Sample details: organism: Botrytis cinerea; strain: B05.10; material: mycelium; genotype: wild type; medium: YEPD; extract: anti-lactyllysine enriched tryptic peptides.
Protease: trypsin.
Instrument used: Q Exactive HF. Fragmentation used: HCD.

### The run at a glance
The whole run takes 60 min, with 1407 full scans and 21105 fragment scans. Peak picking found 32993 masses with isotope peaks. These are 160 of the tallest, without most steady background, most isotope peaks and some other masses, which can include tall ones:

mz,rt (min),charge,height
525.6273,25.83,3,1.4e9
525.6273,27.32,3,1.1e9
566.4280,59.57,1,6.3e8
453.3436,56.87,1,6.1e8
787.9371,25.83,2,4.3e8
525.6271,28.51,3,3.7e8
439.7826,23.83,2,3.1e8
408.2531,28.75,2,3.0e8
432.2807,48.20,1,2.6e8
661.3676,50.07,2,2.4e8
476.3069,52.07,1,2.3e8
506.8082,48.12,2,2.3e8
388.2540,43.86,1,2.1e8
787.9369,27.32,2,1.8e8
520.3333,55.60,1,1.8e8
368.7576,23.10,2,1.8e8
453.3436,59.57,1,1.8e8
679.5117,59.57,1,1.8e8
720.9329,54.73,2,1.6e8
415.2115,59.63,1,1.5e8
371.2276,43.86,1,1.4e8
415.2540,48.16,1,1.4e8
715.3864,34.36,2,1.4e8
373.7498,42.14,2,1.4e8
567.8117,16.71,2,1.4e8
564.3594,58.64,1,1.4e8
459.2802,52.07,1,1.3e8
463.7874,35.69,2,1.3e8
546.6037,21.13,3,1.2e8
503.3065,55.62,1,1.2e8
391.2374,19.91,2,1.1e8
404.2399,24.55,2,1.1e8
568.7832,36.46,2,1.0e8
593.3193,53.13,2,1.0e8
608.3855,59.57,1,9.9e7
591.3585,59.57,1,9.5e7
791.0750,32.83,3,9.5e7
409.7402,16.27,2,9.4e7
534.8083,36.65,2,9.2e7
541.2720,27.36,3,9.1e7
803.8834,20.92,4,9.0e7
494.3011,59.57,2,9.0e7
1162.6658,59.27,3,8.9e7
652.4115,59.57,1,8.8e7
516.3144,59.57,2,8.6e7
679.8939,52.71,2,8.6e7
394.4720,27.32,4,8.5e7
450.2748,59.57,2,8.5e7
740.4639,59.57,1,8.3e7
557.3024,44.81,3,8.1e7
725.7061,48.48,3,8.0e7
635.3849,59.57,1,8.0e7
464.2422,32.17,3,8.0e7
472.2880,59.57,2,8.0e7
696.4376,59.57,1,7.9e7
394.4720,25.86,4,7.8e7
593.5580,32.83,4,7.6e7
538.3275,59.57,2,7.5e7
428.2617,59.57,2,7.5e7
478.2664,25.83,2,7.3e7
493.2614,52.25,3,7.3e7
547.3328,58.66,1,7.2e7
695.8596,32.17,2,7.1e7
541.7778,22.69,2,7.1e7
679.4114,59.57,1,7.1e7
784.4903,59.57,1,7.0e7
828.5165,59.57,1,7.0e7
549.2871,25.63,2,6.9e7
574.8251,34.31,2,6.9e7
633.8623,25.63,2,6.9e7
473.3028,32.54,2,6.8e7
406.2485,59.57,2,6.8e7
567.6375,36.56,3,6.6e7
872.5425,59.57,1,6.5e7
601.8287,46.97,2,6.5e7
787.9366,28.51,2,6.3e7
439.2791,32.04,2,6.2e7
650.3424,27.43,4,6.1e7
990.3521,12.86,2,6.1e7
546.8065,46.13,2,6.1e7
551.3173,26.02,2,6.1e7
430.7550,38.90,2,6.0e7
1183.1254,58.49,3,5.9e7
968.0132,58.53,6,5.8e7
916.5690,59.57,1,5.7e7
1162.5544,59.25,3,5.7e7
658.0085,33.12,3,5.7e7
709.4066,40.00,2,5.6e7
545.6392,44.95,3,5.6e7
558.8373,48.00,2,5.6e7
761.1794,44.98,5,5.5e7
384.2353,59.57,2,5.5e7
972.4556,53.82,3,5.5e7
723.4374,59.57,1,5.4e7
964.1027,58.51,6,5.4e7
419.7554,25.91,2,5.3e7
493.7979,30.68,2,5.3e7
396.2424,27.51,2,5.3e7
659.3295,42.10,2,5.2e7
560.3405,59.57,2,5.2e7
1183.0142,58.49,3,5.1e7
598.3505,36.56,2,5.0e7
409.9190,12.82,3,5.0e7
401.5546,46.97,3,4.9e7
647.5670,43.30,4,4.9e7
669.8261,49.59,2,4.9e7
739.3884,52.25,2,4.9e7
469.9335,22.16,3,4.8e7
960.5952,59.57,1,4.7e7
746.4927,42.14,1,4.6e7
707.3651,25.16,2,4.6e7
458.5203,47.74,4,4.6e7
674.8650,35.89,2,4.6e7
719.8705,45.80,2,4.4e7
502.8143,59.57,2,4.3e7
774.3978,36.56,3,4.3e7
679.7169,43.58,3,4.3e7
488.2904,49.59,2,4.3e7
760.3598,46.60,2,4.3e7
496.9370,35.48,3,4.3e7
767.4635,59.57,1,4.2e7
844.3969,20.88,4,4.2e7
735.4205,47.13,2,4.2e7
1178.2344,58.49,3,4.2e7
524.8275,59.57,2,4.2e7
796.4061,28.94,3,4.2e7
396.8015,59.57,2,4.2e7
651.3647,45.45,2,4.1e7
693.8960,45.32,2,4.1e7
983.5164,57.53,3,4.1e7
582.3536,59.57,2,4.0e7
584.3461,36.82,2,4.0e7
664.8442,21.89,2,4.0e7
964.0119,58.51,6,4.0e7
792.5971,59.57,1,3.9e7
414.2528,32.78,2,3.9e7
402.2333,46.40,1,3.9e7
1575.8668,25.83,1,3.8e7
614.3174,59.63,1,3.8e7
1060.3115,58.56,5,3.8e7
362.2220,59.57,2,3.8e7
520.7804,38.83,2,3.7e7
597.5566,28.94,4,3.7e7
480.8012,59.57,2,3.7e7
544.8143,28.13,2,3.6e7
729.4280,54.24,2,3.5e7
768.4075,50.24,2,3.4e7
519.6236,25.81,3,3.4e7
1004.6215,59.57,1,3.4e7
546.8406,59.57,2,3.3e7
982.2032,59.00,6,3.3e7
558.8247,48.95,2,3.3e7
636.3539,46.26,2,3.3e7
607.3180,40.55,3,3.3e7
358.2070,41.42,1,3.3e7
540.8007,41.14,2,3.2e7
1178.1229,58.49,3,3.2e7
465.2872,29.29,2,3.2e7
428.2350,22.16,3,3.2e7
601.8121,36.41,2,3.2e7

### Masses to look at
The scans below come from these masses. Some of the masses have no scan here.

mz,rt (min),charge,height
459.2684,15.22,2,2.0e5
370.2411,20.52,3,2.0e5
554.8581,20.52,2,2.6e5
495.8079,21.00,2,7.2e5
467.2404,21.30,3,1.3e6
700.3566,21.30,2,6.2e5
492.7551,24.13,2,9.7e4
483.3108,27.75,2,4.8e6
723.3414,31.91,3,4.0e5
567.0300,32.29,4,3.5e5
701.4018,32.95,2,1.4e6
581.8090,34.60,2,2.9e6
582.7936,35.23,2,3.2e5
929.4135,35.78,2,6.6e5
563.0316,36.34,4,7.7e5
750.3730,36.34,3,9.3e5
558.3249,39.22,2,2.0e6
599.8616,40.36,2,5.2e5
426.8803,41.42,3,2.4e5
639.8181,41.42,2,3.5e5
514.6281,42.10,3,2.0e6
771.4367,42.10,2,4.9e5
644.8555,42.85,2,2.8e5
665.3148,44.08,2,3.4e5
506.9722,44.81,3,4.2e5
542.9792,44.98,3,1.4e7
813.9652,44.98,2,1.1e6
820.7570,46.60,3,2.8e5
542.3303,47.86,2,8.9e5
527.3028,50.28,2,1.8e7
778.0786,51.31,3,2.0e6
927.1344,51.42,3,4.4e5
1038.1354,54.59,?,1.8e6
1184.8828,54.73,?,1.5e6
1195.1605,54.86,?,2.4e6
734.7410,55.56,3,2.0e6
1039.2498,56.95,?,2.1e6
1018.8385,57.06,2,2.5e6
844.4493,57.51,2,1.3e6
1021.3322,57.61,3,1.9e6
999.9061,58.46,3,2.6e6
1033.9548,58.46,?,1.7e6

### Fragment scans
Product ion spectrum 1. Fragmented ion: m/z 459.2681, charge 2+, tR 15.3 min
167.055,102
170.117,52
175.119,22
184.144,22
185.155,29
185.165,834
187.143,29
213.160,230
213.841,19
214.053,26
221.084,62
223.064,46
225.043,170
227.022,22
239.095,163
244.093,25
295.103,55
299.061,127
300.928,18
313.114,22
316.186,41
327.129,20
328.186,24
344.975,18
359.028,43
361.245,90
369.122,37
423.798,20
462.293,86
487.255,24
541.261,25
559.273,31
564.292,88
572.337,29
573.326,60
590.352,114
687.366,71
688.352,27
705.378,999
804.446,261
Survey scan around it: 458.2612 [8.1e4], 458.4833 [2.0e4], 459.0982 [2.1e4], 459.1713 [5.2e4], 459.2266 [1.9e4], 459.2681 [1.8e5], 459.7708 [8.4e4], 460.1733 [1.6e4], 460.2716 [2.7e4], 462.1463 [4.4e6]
Sequence: LVDQTK(hib)K
Probability correct: 0.85
Peak annotations:
y2	361.245
y3	462.293
y4	590.352
y5	705.378
y6	804.446
b2	213.160
b3	328.186
y4-H2O	572.337
y4-NH3	573.326
y5-H2O	687.366
y5-NH3	688.352
a2	185.165
internal-DQ	244.093
internal-TK(hib)	316.186
internal-DQTK(hib)	559.273

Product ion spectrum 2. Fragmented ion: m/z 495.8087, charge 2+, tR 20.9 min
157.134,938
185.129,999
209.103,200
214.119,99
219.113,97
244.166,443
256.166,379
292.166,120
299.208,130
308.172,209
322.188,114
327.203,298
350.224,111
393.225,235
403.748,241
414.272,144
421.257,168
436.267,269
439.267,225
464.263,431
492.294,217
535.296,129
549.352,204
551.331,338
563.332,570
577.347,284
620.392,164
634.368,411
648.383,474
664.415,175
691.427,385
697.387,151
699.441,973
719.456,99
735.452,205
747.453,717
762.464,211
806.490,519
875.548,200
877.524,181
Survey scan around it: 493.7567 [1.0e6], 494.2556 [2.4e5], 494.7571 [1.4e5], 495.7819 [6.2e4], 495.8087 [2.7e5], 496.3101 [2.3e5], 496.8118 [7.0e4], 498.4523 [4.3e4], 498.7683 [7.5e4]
Sequence: LAAAIHAVKP
Probability correct: 0.99
Peak annotations:
y2	244.166
y4	414.272
y5	551.331
y6	664.415
y7	735.452
y8	806.490
y8^2	403.748
y9	877.524
y9^2	439.267
b2	185.129
b3	256.166
b4	327.203
b6	577.347
b7	648.383
b8	747.453
b9	875.548
a2	157.134
a4	299.208
a6	549.352
a7	620.392
a8	719.456
internal-HA	209.103
internal-AAA	214.119
internal-HAV	308.172
internal-AIH	322.188
internal-AAIH	393.225
internal-IHAV	421.257
internal-HAVK	436.267

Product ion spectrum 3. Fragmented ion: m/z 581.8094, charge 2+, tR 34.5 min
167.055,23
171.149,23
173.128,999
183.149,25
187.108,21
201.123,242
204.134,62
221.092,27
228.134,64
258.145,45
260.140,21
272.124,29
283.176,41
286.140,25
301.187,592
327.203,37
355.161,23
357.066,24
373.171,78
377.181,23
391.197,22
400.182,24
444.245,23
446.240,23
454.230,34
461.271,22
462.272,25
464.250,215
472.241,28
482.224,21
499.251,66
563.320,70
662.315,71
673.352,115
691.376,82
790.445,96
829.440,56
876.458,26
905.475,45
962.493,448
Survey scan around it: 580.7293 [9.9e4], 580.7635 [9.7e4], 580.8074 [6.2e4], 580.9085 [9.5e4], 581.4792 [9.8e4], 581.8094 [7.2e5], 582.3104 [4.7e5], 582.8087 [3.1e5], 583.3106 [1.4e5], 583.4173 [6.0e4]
Sequence: SLGDVQVYPGK
Probability correct: 0.99
Peak annotations:
y2	204.134
y3	301.187
y4	464.250
y5	563.320
y6	691.376
y7	790.445
y8	905.475
y9	962.493
b2	201.123
b3	258.145
b4	373.171
b5	472.241
y2-NH3	187.108
y3-H2O	283.176
y4-H2O	446.240
b4-H2O	355.161
b5-H2O	454.230
a2	173.128
a5	444.245
internal-VQ	228.134
internal-GDV	272.124
internal-LGD	286.140
internal-VQV	327.203
internal-QVY	391.197
internal-GDVQ	400.182

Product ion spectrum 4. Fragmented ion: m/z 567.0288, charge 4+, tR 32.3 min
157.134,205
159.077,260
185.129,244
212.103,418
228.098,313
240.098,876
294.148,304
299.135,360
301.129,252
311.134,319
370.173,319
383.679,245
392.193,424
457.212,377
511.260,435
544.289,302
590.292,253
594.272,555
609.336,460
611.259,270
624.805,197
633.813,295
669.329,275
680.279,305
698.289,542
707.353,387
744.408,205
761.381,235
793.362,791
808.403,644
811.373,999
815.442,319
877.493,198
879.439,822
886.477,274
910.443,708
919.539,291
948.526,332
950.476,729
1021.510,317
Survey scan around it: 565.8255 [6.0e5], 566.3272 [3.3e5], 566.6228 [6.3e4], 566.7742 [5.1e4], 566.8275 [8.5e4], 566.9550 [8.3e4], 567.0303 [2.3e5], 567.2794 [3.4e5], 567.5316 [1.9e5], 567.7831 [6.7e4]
Sequence: EQAYHSIVASGTAAATLHYM(ox)K
Probability correct: 0.99
Peak annotations:
y2	294.148
y3	457.212
y4	594.272
y5	707.353
y6	808.403
y7	879.439
y8	950.476
y9	1021.510
y9^2	511.260
y11^2	590.292
y12^2	633.813
y13^2	669.329
y6-CH4SO	744.408
y7-CH4SO	815.442
y8-CH4SO	886.477
y12-H2O^2	624.805
b2-H2O	240.098
b3-H2O	311.134
b5-H2O	611.259
b6-H2O	698.289
b7-H2O	811.373
b8-H2O	910.443
internal-AS	159.077
internal-YH	301.129

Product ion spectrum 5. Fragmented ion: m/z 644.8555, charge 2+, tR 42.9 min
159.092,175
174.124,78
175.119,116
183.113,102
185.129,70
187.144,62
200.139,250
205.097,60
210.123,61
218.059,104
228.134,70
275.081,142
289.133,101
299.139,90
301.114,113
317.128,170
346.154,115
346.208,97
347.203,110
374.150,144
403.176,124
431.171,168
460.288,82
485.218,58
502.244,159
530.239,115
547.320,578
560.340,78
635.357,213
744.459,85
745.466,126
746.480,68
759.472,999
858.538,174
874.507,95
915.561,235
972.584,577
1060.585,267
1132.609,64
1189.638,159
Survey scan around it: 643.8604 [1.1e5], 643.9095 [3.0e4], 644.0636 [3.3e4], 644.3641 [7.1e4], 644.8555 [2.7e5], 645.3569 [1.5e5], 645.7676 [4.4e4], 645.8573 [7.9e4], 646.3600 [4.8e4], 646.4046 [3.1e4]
Sequence: VGC(cam)GGVLVSLATR
Probability correct: 0.99
Peak annotations:
y1	175.119
y3	347.203
y4	460.288
y5	547.320
y7	759.472
y8	858.538
y9	915.561
y10	972.584
y11	1132.609
y12	1189.638
b3	317.128
b4	374.150
b5	431.171
b6	530.239
a3	289.133
a4	346.154
a5	403.176
a6	502.244
internal-LA	185.129
internal-GC(cam)	218.059
internal-GC(cam)G	275.081

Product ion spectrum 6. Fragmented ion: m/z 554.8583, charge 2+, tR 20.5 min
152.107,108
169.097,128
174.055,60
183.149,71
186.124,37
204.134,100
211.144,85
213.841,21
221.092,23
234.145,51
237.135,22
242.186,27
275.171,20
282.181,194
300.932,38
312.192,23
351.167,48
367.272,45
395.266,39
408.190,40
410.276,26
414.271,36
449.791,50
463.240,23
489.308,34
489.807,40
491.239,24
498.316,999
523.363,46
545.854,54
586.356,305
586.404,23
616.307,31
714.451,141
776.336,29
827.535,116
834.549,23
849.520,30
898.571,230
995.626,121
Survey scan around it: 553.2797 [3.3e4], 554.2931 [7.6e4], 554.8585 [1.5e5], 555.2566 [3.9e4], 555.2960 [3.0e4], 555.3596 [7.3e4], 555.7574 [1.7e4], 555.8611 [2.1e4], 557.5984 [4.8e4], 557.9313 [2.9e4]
Sequence: IPALKPK(hib)QK
Probability correct: 0.90
Peak annotations:
y2	275.171
y3	489.308
y4	586.356
y5	714.451
y6	827.535
y6^2	414.271
y7	898.571
y7^2	449.791
y8	995.626
y8^2	498.316
b2	211.144
b3	282.181
b4	395.266
b5	523.363
b7	834.549
y8-NH3^2	489.807
a2	183.149
a4	367.272
precursor-H2O^2	545.854
internal-PA	169.097
internal-LK	242.186
internal-PK(hib)	312.192
internal-PALK	410.276

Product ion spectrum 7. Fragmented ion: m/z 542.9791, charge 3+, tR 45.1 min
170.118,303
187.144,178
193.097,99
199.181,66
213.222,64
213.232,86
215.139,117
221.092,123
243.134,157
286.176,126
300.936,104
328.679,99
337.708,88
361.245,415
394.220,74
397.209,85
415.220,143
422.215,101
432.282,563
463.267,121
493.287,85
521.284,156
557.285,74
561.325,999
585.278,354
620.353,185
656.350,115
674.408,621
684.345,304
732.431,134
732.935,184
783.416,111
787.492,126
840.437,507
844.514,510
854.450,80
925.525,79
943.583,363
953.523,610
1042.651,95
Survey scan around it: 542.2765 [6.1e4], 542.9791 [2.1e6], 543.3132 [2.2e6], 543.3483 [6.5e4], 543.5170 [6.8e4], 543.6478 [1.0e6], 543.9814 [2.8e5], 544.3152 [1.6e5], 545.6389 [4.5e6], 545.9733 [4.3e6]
Sequence: YGLNHVVGLIEAK(hib)K
Probability correct: 0.90
Peak annotations:
y2	361.245
y3	432.282
y4	561.325
y5	674.408
y5^2	337.708
y6	787.492
y7	844.514
y8	943.583
y9	1042.651
y13^2	732.431
b2	221.092
b5	585.278
b6	684.345
b7	783.416
b8	840.437
b9	953.523
a2	193.097
a5	557.285
a6	656.350
a9	925.525
internal-IE-CO	215.139
internal-IE	243.134
internal-AK(hib)	286.176
internal-EAK(hib)-H2O	397.209
internal-EAK(hib)	415.220
internal-GLNH	422.215
y13^2 isotope	732.935

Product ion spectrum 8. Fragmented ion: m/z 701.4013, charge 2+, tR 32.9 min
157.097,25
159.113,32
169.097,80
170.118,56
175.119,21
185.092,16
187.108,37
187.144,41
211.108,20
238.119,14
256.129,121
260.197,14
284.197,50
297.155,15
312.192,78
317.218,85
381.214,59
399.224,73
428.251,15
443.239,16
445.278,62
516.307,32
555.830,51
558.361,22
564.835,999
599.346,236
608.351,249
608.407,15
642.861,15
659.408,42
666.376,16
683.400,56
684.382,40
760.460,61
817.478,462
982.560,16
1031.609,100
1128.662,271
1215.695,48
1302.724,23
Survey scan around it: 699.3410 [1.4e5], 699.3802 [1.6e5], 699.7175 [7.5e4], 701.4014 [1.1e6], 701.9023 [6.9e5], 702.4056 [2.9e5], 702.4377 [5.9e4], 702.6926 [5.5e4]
Sequence: VSSPK(hib)GTTIQGLK
Probability correct: 0.90
Peak annotations:
y2	260.197
y3	317.218
y4	445.278
y5	558.361
y6	659.408
y7	760.460
y8	817.478
y9	1031.609
y9^2	516.307
y10	1128.662
y10^2	564.835
y11	1215.695
y11^2	608.351
y12	1302.724
b2	187.108
y4-NH3	428.251
y10-H2O^2	555.830
y11-H2O^2	599.346
y12-H2O^2	642.861
b2-H2O	169.097
b3-H2O	256.129
a2	159.113
internal-SP-CO	157.097
internal-SP	185.092
internal-PK(hib)-CO	284.197
internal-PK(hib)	312.192
internal-SPK(hib)-H2O	381.214
internal-SPK(hib)	399.224

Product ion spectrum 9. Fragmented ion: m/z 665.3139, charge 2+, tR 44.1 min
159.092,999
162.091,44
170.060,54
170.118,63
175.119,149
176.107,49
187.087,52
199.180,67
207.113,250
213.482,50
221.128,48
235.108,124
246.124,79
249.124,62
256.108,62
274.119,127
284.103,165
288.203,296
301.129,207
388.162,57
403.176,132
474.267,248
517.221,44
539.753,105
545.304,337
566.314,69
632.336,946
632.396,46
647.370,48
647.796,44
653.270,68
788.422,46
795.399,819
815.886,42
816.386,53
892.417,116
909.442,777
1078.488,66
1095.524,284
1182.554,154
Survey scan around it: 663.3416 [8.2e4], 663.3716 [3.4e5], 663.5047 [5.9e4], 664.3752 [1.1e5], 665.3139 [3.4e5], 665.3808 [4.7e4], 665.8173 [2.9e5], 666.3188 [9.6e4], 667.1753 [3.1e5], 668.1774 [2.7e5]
Sequence: FSWNYSAGEIR
Probability correct: 0.99
Peak annotations:
y1	175.119
y2	288.203
y4	474.267
y5	545.304
y6	632.336
y7	795.399
y8	909.442
y9	1095.524
y10	1182.554
b2	235.108
y8-NH3	892.417
y9-NH3	1078.488
y9-NH3^2	539.753
b3-H2O	403.176
b4-H2O	517.221
a2	207.113
internal-SW-CO	246.124
internal-SW-H2O	256.108
internal-SW	274.119
internal-WN	301.129
internal-SWN	388.162
immonium W	159.092

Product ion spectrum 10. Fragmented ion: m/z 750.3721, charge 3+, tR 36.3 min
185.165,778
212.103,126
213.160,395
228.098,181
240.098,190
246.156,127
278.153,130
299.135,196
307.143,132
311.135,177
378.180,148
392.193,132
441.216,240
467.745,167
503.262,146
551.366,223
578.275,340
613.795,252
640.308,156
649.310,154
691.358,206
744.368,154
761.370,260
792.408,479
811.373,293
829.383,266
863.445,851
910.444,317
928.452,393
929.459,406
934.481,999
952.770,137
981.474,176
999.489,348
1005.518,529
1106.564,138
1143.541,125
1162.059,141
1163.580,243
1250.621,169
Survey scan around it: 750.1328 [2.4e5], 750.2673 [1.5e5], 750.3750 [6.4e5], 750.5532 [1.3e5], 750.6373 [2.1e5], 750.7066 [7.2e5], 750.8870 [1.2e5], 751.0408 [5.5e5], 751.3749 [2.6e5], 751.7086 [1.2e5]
Against scan 4, the neutral mass is about 15.99 Da lighter. Shifted by that mass: that scan's y2 to 278.153, y3 to 441.216, y4 to 578.275, y5 to 691.358, y6 to 792.408.
Sequence: EQAYHSIVASGTAAATLHYMK
Probability correct: 0.99
Peak annotations:
y2	278.153
y3	441.216
y4	578.275
y5	691.358
y6	792.408
y7	863.445
y8	934.481
y8^2	467.745
y9	1005.518
y9^2	503.262
y10	1106.564
y11	1163.580
y12	1250.621
b7	829.383
b8	928.452
b9	999.489
b11	1143.541
b2-H2O	240.098
b3-H2O	311.135
b7-H2O	811.373
b8-H2O	910.444
b9-H2O	981.474
b12-H2O^2	613.795
b13-H2O^2	649.310
precursor-H2O^3	744.368
internal-IV-CO	185.165
internal-IV	213.160
b8 isotope	929.459

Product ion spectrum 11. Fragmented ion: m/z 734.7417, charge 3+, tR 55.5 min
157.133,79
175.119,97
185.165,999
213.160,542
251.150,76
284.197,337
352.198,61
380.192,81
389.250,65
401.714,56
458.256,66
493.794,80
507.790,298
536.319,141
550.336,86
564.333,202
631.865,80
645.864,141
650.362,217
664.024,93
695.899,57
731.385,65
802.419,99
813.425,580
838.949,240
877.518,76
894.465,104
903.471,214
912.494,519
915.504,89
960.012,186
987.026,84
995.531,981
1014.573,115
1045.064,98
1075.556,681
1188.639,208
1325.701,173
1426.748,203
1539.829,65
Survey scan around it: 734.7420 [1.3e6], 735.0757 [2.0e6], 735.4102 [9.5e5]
Sequence: LVAIEHLTHLYVYNFITR
Probability correct: 0.99
Peak annotations:
y1	175.119
y3	389.250
y4	536.319
y5	650.362
y6	813.425
y7	912.494
y8	1075.556
y9	1188.639
y10	1325.701
y11	1426.748
y12	1539.829
y13^2	838.949
y14^2	903.471
y15^2	960.012
y16^2	995.531
y16^3	664.024
y17^2	1045.064
b2	213.160
b3	284.197
b8	877.518
b9	1014.573
b9^2	507.790
b10^2	564.333
b11^2	645.864
y14-H2O^2	894.465
y16-NH3^2	987.026
a2	185.165
internal-HL	251.150
internal-HLT	352.198
internal-IEH	380.192

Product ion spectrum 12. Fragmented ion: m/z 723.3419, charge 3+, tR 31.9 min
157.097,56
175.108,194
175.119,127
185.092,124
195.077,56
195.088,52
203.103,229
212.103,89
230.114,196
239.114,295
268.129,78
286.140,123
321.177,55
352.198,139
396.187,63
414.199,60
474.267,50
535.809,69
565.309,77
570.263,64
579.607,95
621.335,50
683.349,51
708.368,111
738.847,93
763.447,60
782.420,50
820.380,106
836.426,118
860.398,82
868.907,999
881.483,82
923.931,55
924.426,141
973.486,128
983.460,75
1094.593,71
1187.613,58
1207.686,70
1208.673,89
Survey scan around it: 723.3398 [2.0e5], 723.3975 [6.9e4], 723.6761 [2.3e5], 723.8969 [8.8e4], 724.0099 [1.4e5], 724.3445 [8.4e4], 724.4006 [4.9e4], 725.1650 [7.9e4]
Sequence: TTTQPYC(cam)EK(hib)HQSFLADR
Probability correct: 0.90
Peak annotations:
y1	175.119
y4	474.267
y5	621.335
y6	708.368
y7	836.426
y8	973.486
y9	1187.613
y11^2	738.847
y12^2	820.380
y13^2	868.907
y15^2	983.460
b2	203.103
y13-NH3^2	860.398
y14-H2O^2	923.931
y14-NH3^2	924.426
b2-H2O	185.092
b3-H2O	286.140
b4-H2O	414.199
a2	175.108
internal-TQ-H2O	212.103
internal-TQ	230.114
internal-K(hib)H	352.198

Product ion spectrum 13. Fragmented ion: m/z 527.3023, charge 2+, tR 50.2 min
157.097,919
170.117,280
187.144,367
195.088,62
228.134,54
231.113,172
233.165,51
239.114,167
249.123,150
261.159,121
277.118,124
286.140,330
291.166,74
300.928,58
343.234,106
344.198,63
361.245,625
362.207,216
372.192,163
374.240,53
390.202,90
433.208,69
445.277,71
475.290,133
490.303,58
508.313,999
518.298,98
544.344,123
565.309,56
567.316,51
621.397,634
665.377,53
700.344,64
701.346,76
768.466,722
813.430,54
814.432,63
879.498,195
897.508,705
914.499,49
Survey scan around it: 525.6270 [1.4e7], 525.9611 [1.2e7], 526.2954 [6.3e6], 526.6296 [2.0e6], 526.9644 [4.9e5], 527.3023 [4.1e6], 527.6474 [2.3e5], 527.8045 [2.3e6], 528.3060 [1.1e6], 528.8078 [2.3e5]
Sequence: GVEFLFK(hib)K
Probability correct: 0.80
Next best: GVEFLFKK(hib), probability 0.05
These differ only in where the modification sits.
Peak annotations, taking the likeliest candidate:
y2	361.245
y3	508.313
y4	621.397
y5	768.466
y6	897.508
b2	157.097
b3	286.140
b4	433.208
y2-H2O	343.234
y3-H2O	490.303
y6-H2O	879.498
precursor-H2O^2	518.298
internal-FL-CO	233.165
internal-EF-CO	249.123
internal-FL	261.159
internal-EF	277.118
internal-FK(hib)	362.207
internal-EFL-H2O	372.192
internal-EFL	390.202
internal-LFK(hib)	475.290

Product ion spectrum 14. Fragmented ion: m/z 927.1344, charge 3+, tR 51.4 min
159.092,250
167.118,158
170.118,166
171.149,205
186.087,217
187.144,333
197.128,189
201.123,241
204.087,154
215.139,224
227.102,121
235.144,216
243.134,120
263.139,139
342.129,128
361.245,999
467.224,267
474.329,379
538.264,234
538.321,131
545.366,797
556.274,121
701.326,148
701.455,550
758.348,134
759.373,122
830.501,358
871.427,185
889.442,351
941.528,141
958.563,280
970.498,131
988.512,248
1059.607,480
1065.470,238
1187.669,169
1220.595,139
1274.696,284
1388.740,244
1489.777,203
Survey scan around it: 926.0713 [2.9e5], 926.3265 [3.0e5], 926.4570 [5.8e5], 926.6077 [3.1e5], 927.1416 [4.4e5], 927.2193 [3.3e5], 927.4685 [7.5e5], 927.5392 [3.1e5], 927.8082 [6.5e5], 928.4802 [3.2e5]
Sequence: ELGQGAYGIVC(cam)AATNSQTQEGVAIK(hib)K
Probability correct: 0.90
Peak annotations:
y2	361.245
y3	474.329
y4	545.366
y6	701.455
y7	830.501
y8	958.563
y9	1059.607
y10	1187.669
y11	1274.696
y12	1388.740
y13	1489.777
b2	243.134
b6	556.274
b9	889.442
b10	988.512
y8-NH3	941.528
b5-H2O	467.224
b6-H2O	538.264
b7-H2O	701.326
b8-H2O	758.348
b9-H2O	871.427
b10-H2O	970.498
a2	215.139
internal-GQ	186.087

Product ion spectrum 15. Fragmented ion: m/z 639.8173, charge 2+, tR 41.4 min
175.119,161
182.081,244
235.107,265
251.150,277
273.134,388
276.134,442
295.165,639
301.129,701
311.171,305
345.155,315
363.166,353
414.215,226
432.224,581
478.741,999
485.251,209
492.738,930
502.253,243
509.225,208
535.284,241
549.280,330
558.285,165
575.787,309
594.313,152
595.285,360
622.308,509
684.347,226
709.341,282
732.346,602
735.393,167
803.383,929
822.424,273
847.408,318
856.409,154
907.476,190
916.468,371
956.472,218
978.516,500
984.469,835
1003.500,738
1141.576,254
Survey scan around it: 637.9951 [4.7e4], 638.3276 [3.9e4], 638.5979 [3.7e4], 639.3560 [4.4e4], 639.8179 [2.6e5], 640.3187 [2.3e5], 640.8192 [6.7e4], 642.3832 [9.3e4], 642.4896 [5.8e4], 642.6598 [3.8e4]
Sequence: GAFSLAHYHLY
Probability correct: 0.99
Peak annotations:
y1	182.081
y2	295.165
y3	432.224
y4	595.285
y5	732.346
y6	803.383
y7	916.468
y8	1003.500
y8^2	502.253
y9^2	575.787
b3	276.134
b4	363.166
b7	684.347
b8	847.408
b9	984.469
b9^2	492.738
b10^2	549.280
y3-H2O	414.215
b4-H2O	345.155
a9	956.472
internal-FS	235.107
internal-HL	251.150
internal-HY-CO	273.134
internal-HY	301.129
internal-LAHY	485.251
internal-AHYH	509.225

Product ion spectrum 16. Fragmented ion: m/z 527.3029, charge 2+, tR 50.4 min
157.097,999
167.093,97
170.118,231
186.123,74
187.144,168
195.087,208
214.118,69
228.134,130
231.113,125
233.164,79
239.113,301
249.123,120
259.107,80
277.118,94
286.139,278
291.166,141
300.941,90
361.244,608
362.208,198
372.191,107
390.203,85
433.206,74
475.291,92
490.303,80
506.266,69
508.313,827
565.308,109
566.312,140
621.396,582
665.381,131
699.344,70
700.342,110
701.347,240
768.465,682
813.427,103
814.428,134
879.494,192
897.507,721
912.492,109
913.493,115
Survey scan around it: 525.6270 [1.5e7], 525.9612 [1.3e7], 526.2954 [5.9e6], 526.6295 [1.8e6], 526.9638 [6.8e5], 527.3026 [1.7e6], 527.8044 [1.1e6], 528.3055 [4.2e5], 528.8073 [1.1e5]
Sequence: GVEFLFK(hib)K
Probability correct: 0.70
Next best: GVEFLFKK(hib), probability 0.15
These differ only in where the modification sits.
Peak annotations, taking the likeliest candidate:
y2	361.244
y3	508.313
y4	621.396
y5	768.465
y6	897.507
b2	157.097
b3	286.139
b4	433.206
y3-H2O	490.303
y6-H2O	879.494
internal-EF-CO	249.123
internal-EF-H2O	259.107
internal-EF	277.118
internal-FK(hib)	362.208
internal-EFL-H2O	372.191
internal-EFL	390.203
internal-LFK(hib)	475.291

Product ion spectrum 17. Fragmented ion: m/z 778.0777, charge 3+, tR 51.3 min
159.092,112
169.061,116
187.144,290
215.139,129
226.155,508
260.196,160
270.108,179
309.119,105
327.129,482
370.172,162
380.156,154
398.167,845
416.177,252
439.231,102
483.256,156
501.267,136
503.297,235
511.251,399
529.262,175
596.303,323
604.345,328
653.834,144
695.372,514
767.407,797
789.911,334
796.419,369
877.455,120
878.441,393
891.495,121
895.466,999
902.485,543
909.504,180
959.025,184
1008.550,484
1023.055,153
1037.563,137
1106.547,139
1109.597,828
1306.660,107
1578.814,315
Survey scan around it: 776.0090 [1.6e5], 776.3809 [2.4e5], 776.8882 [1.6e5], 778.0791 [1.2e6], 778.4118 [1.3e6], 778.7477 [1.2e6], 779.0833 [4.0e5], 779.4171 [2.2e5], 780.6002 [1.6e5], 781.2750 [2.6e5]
Sequence: EGTGAIPKPGDTVTIQYTGWLK
Probability correct: 0.99
Peak annotations:
y2	260.196
y4	503.297
y5	604.345
y6	767.407
y7	895.466
y8	1008.550
y9	1109.597
y14	1578.814
y14^2	789.911
y16^2	902.485
y17^2	959.025
y19^2	1023.055
b5	416.177
b6	529.262
y7-H2O	877.455
y7-NH3	878.441
y7-H2O^2	439.231
b2-H2O	169.061
b3-H2O	270.108
b4-H2O	327.129
b5-H2O	398.167
b6-H2O	511.251
b12-H2O	1106.547
b14-H2O	1306.660
b14-H2O^2	653.834
a6	501.267
internal-TI-CO	187.144
internal-TI	215.139
internal-PK	226.155
internal-PKPGDT	596.303
immonium W	159.092

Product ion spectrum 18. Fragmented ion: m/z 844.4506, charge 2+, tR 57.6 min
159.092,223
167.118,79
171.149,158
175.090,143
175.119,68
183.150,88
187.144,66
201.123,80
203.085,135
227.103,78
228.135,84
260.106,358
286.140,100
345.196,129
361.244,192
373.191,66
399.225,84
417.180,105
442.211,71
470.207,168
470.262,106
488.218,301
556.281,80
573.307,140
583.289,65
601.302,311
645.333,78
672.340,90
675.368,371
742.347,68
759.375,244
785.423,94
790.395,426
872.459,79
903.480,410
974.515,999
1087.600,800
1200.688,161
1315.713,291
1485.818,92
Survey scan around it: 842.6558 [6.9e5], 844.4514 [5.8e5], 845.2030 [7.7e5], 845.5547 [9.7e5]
Sequence: AMGLDIIAIDGGAEK(hib)K
Probability correct: 0.85
Peak annotations:
y2	361.244
y6	675.368
y7	790.395
y8	903.480
y9	974.515
y10	1087.600
y11	1200.688
y12	1315.713
y14	1485.818
b2	203.085
b3	260.106
b4	373.191
b5	488.218
b6	601.302
b8	785.423
b5-H2O	470.207
b6-H2O	583.289
a2	175.090
a4	345.196
a6	573.307
internal-GLD	286.140
internal-GLDI	399.225
internal-MGLD	417.180

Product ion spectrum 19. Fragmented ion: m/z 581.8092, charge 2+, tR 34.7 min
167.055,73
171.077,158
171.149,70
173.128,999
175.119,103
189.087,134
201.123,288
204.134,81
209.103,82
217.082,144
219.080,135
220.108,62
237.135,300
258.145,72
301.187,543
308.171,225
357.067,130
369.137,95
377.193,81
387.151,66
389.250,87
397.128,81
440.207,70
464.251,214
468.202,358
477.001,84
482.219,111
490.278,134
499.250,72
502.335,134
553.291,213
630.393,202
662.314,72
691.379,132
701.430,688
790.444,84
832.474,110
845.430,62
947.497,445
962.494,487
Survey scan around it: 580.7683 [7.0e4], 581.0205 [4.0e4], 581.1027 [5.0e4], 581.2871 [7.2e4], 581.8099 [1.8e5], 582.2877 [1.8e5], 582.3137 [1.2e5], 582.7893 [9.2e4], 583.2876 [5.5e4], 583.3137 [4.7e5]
Same precursor as scan 3 and at about the same time. Shared peaks include that scan's b2, b3, y2, y3, y4, y6, y7 and y9.
Sequence: SLGDVQVYPGK
Probability correct: 0.99
Peak annotations:
y2	204.134
y3	301.187
y4	464.251
y6	691.379
y7	790.444
y9	962.494
b2	201.123
b3	258.145
a2	173.128

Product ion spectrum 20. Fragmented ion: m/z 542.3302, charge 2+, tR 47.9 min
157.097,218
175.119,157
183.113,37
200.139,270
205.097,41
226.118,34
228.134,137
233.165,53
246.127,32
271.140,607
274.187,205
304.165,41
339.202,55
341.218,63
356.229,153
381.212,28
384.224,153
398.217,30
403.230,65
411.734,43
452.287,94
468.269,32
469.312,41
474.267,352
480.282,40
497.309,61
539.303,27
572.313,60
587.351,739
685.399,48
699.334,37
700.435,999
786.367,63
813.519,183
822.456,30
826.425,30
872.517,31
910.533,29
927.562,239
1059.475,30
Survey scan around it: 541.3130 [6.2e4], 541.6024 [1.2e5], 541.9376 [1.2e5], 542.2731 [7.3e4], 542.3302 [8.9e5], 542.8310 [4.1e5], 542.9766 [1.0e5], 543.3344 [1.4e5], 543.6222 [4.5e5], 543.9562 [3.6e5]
Sequence: GVNILLAEVR
Probability correct: 0.99
Peak annotations:
y1	175.119
y2	274.187
y3	403.230
y4	474.267
y5	587.351
y6	700.435
y7	813.519
y8	927.562
b2	157.097
b3	271.140
b4	384.224
b5	497.309
y8-NH3	910.533
b5-NH3	480.282
a4	356.229
a5	469.312
internal-NI-CO	200.139
internal-NI	228.134
internal-NIL	341.218
Likely co-fragmented peptide: FGVFIC(cam)LSC(cam)AGVHR/3 at m/z 541.60, with b2 205.097, b3 304.165, y4 468.269, y5 539.303, y6 699.334, y7 786.367, y9 1059.475

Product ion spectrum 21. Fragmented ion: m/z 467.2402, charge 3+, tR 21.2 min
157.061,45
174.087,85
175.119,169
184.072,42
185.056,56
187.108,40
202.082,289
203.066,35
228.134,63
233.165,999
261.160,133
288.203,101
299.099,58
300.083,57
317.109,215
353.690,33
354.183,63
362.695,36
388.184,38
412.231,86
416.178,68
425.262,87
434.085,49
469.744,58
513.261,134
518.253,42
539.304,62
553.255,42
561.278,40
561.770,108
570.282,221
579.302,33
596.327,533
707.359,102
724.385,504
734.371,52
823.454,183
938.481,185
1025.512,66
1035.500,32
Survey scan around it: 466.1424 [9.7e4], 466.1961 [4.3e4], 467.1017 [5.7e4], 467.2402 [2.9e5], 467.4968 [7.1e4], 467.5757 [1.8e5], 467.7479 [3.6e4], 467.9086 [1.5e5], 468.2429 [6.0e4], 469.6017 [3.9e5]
Sequence: FINSDVQGNHIR
Probability correct: 0.99
Peak annotations:
y1	175.119
y2	288.203
y3	425.262
y4	539.304
y5	596.327
y6	724.385
y6^2	362.695
y7	823.454
y7^2	412.231
y8	938.481
y8^2	469.744
y9	1025.512
y9^2	513.261
y10^2	570.282
b2	261.160
y5-NH3	579.302
y6-NH3	707.359
y6-NH3^2	354.183
y10-H2O^2	561.278
y10-NH3^2	561.770
a2	233.165
internal-NS-CO	174.087
internal-NS-H2O	184.072
internal-SD-H2O	185.056
internal-NS	202.082
internal-SD	203.066
internal-IN	228.134
internal-NSD-H2O	299.099
internal-NSD	317.109
internal-NSDV	416.178

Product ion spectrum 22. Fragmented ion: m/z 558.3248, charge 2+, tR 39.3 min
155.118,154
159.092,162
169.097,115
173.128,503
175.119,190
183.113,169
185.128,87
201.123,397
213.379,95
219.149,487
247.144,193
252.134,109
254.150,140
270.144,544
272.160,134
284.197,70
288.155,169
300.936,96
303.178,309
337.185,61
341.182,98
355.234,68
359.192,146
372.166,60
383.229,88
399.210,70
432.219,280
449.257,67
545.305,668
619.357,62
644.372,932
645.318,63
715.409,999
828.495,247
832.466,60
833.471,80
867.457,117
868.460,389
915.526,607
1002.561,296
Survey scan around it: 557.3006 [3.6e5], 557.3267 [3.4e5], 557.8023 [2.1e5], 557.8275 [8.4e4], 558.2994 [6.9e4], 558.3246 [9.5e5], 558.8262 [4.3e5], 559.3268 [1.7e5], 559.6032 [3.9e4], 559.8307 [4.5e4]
Sequence: LSSLAVLEQR
Probability correct: 0.99
Peak annotations:
y1	175.119
y2	303.178
y3	432.219
y4	545.305
y5	644.372
y6	715.409
y7	828.495
y8	915.526
y9	1002.561
b2	201.123
b3	288.155
y8-H2O^2	449.257
b2-H2O	183.113
b3-H2O	270.144
b4-H2O	383.229
a2	173.128
internal-LA	185.128
internal-SLA-H2O	254.150
internal-SLA	272.160
internal-LAV	284.197
internal-SSLA	359.192

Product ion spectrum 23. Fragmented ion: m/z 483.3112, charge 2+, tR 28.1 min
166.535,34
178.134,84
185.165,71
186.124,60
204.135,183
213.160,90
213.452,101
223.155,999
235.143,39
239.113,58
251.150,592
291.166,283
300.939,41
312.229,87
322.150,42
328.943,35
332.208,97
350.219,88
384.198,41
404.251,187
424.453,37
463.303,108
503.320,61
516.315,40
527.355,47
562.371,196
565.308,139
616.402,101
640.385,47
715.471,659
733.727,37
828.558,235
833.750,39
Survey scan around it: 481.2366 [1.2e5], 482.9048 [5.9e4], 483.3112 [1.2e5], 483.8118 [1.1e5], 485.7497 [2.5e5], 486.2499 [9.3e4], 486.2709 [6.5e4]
Sequence: HIVLVLSGK
Probability correct: 0.99
Peak annotations:
y2	204.135
y3	291.166
y4	404.251
y5	503.320
y6	616.402
y7	715.471
y8	828.558
b2	251.150
b3	350.219
b4	463.303
b5	562.371
y2-H2O	186.124
b3-H2O	332.208
a2	223.155
internal-IV-CO	185.165
internal-IV	213.160
internal-VLV	312.229

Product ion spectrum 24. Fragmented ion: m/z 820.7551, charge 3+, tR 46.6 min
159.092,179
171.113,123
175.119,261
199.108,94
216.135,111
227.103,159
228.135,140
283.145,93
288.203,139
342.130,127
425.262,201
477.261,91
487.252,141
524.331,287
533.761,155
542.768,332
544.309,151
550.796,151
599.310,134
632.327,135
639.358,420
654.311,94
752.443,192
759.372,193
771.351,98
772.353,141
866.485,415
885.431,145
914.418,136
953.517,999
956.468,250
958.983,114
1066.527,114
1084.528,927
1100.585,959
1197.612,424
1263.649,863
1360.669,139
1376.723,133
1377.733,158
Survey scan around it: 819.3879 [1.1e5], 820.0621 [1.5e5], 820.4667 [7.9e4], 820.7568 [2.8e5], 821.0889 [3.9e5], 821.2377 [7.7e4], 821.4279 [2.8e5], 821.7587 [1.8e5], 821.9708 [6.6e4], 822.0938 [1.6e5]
Sequence: GLGTSKPEDAQIYFSNLDVHLR
Probability correct: 0.99
Peak annotations:
y1	175.119
y2	288.203
y3	425.262
y4	524.331
y5	639.358
y6	752.443
y7	866.485
y8	953.517
y8^2	477.261
y9	1100.585
y9^2	550.796
y10	1263.649
y10^2	632.327
y11	1376.723
y16^2	958.983
b2	171.113
b3	228.135
b6	544.309
b9	885.431
b10	956.468
b11	1084.528
b11^2	542.768
b12	1197.612
b12^2	599.310
b13	1360.669
b11-H2O^2	533.761
internal-PE-CO	199.108
internal-SK	216.135
internal-PE	227.103
internal-PED	342.130
internal-PEDAQI	654.311
y11 isotope	1377.733

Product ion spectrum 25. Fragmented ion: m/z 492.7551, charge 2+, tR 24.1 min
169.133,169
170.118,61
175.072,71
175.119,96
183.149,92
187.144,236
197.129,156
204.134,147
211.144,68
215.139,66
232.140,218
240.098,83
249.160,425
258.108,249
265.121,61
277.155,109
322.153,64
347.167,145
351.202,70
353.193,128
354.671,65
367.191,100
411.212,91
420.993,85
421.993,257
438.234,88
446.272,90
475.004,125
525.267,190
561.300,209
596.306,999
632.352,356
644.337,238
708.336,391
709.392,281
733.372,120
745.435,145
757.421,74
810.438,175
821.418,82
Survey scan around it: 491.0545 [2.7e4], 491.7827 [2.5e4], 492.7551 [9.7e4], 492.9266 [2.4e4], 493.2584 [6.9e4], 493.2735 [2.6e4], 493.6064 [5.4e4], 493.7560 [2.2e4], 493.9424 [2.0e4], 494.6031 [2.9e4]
Sequence: SSTIASSFGK
Probability correct: 0.99
Peak annotations:
y2	204.134
y3	351.202
y4	438.234
y5	525.267
y6	596.306
y7	709.392
y8	810.438
b2	175.072
b3-H2O	258.108

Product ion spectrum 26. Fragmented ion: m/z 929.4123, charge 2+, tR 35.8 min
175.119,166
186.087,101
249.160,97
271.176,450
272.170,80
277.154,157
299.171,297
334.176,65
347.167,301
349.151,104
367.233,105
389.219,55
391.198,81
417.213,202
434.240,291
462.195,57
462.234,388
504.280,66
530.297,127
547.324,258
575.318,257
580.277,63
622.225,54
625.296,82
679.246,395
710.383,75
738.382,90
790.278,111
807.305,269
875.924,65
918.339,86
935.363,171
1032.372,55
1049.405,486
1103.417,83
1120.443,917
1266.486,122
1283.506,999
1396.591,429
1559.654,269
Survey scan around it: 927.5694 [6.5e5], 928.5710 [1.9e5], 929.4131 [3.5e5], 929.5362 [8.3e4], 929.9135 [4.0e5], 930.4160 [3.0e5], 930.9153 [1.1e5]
Sequence: AGGIYLYANQQGC(cam)DGDR
Probability correct: 0.99
Peak annotations:
y1	175.119
y3	347.167
y4	462.195
y5	622.225
y6	679.246
y7	807.305
y8	935.363
y9	1049.405
y10	1120.443
y11	1283.506
y12	1396.591
y13	1559.654
b3	186.087
b4	299.171
b5	462.234
b6	575.318
b7	738.382
y7-NH3	790.278
y8-NH3	918.339
y9-NH3	1032.372
y10-NH3	1103.417
y11-NH3	1266.486
a4	271.176
a5	434.240
a6	547.324
a7	710.383
internal-IY-CO	249.160
internal-IY	277.154
internal-GIY	334.176
internal-YAN	349.151
internal-GGIY	391.198

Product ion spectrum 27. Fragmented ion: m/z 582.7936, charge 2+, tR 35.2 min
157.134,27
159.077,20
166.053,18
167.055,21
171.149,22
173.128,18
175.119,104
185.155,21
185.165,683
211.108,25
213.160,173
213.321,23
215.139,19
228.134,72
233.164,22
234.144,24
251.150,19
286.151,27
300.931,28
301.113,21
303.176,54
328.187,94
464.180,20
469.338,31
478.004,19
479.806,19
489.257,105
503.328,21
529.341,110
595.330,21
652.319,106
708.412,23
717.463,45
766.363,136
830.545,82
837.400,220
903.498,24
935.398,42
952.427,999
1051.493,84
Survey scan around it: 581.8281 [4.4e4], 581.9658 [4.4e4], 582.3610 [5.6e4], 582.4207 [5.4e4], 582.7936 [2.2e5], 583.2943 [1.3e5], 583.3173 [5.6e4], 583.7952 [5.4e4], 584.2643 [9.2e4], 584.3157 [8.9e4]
Sequence: LVDANYWQR
Probability correct: 0.99
Peak annotations:
y1	175.119
y2	303.176
y3	489.257
y4	652.319
y5	766.363
y6	837.400
y7	952.427
y8	1051.493
b2	213.160
b3	328.187
y2-NH3	286.151
y7-NH3	935.398
a2	185.165
internal-DAN	301.113
internal-DANY	464.180

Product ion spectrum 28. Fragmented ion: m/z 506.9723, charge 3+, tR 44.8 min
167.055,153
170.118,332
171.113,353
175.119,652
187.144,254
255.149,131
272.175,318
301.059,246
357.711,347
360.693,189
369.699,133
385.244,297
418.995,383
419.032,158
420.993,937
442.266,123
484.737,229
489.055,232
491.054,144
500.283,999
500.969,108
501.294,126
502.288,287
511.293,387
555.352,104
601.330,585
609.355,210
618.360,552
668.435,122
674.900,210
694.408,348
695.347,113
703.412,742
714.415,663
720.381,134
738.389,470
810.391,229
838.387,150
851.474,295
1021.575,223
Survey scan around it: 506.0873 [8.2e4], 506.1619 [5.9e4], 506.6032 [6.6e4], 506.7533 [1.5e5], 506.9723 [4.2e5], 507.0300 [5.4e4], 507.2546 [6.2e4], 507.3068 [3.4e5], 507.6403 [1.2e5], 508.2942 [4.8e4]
Sequence: LGLK(hib)GILHTPVER
Probability correct: 0.90
Peak annotations:
y1	175.119
y4	500.283
y5	601.330
y6	738.389
y6^2	369.699
y7	851.474
y9	1021.575
y9^2	511.293
y10^2	618.360
y11^2	674.900
y12^2	703.412
b2	171.113
b5	555.352
b6	668.435
y6-H2O	720.381
y6-H2O^2	360.693
y9-H2O^2	502.288
y10-H2O^2	609.355
y12-H2O^2	694.408
precursor-H2O^3	500.969
precursor-NH3^3	501.294
internal-GLK(hib)	385.244
internal-GLK(hib)G	442.266

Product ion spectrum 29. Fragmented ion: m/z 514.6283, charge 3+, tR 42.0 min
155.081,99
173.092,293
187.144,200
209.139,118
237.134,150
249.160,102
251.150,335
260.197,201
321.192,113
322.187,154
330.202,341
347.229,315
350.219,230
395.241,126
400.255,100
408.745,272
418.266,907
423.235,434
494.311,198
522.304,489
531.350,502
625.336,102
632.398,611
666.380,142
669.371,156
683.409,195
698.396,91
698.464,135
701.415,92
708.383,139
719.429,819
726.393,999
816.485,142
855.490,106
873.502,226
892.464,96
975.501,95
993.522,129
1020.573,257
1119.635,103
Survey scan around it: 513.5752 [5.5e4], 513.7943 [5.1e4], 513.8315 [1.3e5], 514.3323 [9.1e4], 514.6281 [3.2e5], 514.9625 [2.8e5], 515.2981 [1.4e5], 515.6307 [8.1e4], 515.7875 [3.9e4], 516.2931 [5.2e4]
Sequence: TALHVFGPSTIASLK
Probability correct: 0.99
Peak annotations:
y2	260.197
y3	347.229
y4	418.266
y5	531.350
y6	632.398
y7	719.429
y8	816.485
y8^2	408.745
y9	873.502
y10	1020.573
y11	1119.635
b2	173.092
b4	423.235
b5	522.304
b6	669.371
b7	726.393
y3-NH3	330.202
y4-H2O	400.255
y7-H2O	701.415
y9-H2O	855.490
b2-H2O	155.081
b7-H2O	708.383
b9-H2O	892.464
b10-H2O	993.522
a4	395.241
a5	494.311
a7	698.396
internal-HV-CO	209.139
internal-HV	237.134
internal-LH	251.150
internal-ALH	322.187
internal-LHV	350.219

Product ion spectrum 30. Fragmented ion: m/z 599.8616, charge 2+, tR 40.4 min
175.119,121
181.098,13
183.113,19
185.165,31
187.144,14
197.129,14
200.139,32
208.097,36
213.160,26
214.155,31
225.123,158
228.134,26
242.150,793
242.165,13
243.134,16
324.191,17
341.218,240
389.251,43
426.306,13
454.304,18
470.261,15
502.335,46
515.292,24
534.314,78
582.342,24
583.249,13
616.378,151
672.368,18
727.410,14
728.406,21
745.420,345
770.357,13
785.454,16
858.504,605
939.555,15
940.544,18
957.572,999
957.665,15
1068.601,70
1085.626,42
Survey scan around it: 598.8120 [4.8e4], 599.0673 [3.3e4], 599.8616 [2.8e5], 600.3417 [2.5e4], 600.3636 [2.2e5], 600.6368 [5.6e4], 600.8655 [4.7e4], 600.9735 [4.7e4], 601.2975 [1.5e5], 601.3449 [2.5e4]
Sequence: IQVIENLK(hib)R
Probability correct: 0.90
Peak annotations:
y1	175.119
y2	389.251
y3	502.335
y4	616.378
y5	745.420
y6	858.504
y7	957.572
y8	1085.626
b2	242.150
b3	341.218
b4	454.304
y5-H2O	727.410
y7-H2O	939.555
y7-NH3	940.544
y8-NH3	1068.601
y8-H2O^2	534.314
b2-NH3	225.123
b3-NH3	324.191
a2	214.155
a4	426.306
internal-VI-CO	185.165
internal-QV-CO	200.139
internal-VI	213.160
internal-QV	228.134
internal-IE	243.134
internal-QVIE	470.261

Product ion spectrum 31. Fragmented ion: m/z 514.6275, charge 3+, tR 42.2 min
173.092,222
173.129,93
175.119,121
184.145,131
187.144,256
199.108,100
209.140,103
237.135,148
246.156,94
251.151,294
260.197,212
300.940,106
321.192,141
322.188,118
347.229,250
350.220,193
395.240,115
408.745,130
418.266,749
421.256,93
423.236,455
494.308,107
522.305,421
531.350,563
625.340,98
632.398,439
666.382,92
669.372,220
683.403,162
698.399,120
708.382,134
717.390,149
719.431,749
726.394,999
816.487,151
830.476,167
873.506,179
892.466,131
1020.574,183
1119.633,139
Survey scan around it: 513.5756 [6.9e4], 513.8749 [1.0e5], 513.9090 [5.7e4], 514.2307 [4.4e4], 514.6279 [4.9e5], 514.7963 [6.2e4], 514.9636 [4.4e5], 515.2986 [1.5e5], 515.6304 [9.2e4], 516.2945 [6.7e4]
Same precursor as scan 29 and at about the same time. The peaks in common include scan 29's y5, y6, y7, y8, y8^2, y9, y10 and y11.
Sequence: TALHVFGPSTIASLK
Probability correct: 0.99
Peak annotations:
y2	260.197
y3	347.229
y4	418.266
y5	531.350
y6	632.398
y7	719.431
y8	816.487
y8^2	408.745
y9	873.506
y10	1020.574
y11	1119.633
b2	173.092
b4	423.236
b5	522.305
b6	669.372
b7	726.394
b7-H2O	708.382
b9-H2O	892.466
a4	395.240
a5	494.308
a7	698.399
internal-HV-CO	209.140
internal-HV	237.135
internal-LH	251.151
internal-ALH	322.188
internal-LHV	350.220
internal-ALHV	421.256

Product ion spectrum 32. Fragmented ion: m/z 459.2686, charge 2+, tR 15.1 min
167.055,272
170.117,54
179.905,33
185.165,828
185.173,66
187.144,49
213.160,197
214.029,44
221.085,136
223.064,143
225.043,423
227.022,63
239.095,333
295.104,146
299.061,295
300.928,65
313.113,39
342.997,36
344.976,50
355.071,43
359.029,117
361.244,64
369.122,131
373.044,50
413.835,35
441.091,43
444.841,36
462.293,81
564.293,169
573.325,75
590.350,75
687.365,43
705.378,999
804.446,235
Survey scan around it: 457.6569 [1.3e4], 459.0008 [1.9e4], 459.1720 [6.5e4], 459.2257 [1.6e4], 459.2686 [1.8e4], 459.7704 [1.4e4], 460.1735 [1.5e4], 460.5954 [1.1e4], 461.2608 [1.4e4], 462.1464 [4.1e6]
Same precursor as scan 1 and at about the same time. Shared peaks include scan 1's b2, y2, y3, y4, y5 and y6.
Sequence: LVDQTK(hib)K
Probability correct: 0.85
Peak annotations:
y2	361.244
y3	462.293
y4	590.350
y5	705.378
y6	804.446
b2	213.160
y4-NH3	573.325
y5-H2O	687.365
a2	185.165

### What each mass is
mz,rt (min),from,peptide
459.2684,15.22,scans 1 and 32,LVDQTK(hib)K
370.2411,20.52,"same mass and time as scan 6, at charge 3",IPALKPK(hib)QK
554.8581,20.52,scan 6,IPALKPK(hib)QK
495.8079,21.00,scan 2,LAAAIHAVKP
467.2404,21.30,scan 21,FINSDVQGNHIR
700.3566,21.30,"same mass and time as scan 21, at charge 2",FINSDVQGNHIR
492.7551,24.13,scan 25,SSTIASSFGK
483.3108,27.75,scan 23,HIVLVLSGK
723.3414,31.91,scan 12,TTTQPYC(cam)EK(hib)HQSFLADR
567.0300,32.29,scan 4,EQAYHSIVASGTAAATLHYM(ox)K
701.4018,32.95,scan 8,VSSPK(hib)GTTIQGLK
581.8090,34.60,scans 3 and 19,SLGDVQVYPGK
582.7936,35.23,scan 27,LVDANYWQR
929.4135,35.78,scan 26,AGGIYLYANQQGC(cam)DGDR
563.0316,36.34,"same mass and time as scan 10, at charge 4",EQAYHSIVASGTAAATLHYMK
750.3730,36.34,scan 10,EQAYHSIVASGTAAATLHYMK
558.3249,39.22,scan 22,LSSLAVLEQR
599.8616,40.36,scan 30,IQVIENLK(hib)R
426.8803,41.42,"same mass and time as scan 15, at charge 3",GAFSLAHYHLY
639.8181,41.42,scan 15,GAFSLAHYHLY
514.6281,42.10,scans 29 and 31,TALHVFGPSTIASLK
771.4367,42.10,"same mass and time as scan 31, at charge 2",TALHVFGPSTIASLK
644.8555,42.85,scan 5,VGC(cam)GGVLVSLATR
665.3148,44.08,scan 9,FSWNYSAGEIR
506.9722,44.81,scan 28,LGLK(hib)GILHTPVER
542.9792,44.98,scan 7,YGLNHVVGLIEAK(hib)K
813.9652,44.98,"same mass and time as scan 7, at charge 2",YGLNHVVGLIEAK(hib)K
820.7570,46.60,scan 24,GLGTSKPEDAQIYFSNLDVHLR
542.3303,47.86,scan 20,GVNILLAEVR
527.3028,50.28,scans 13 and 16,GVEFLFK(hib)K (site uncertain)
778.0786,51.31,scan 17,EGTGAIPKPGDTVTIQYTGWLK
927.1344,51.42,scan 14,ELGQGAYGIVC(cam)AATNSQTQEGVAIK(hib)K
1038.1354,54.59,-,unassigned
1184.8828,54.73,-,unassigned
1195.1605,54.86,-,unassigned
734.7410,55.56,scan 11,LVAIEHLTHLYVYNFITR
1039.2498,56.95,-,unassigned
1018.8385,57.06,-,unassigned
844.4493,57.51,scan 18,AMGLDIIAIDGGAEK(hib)K
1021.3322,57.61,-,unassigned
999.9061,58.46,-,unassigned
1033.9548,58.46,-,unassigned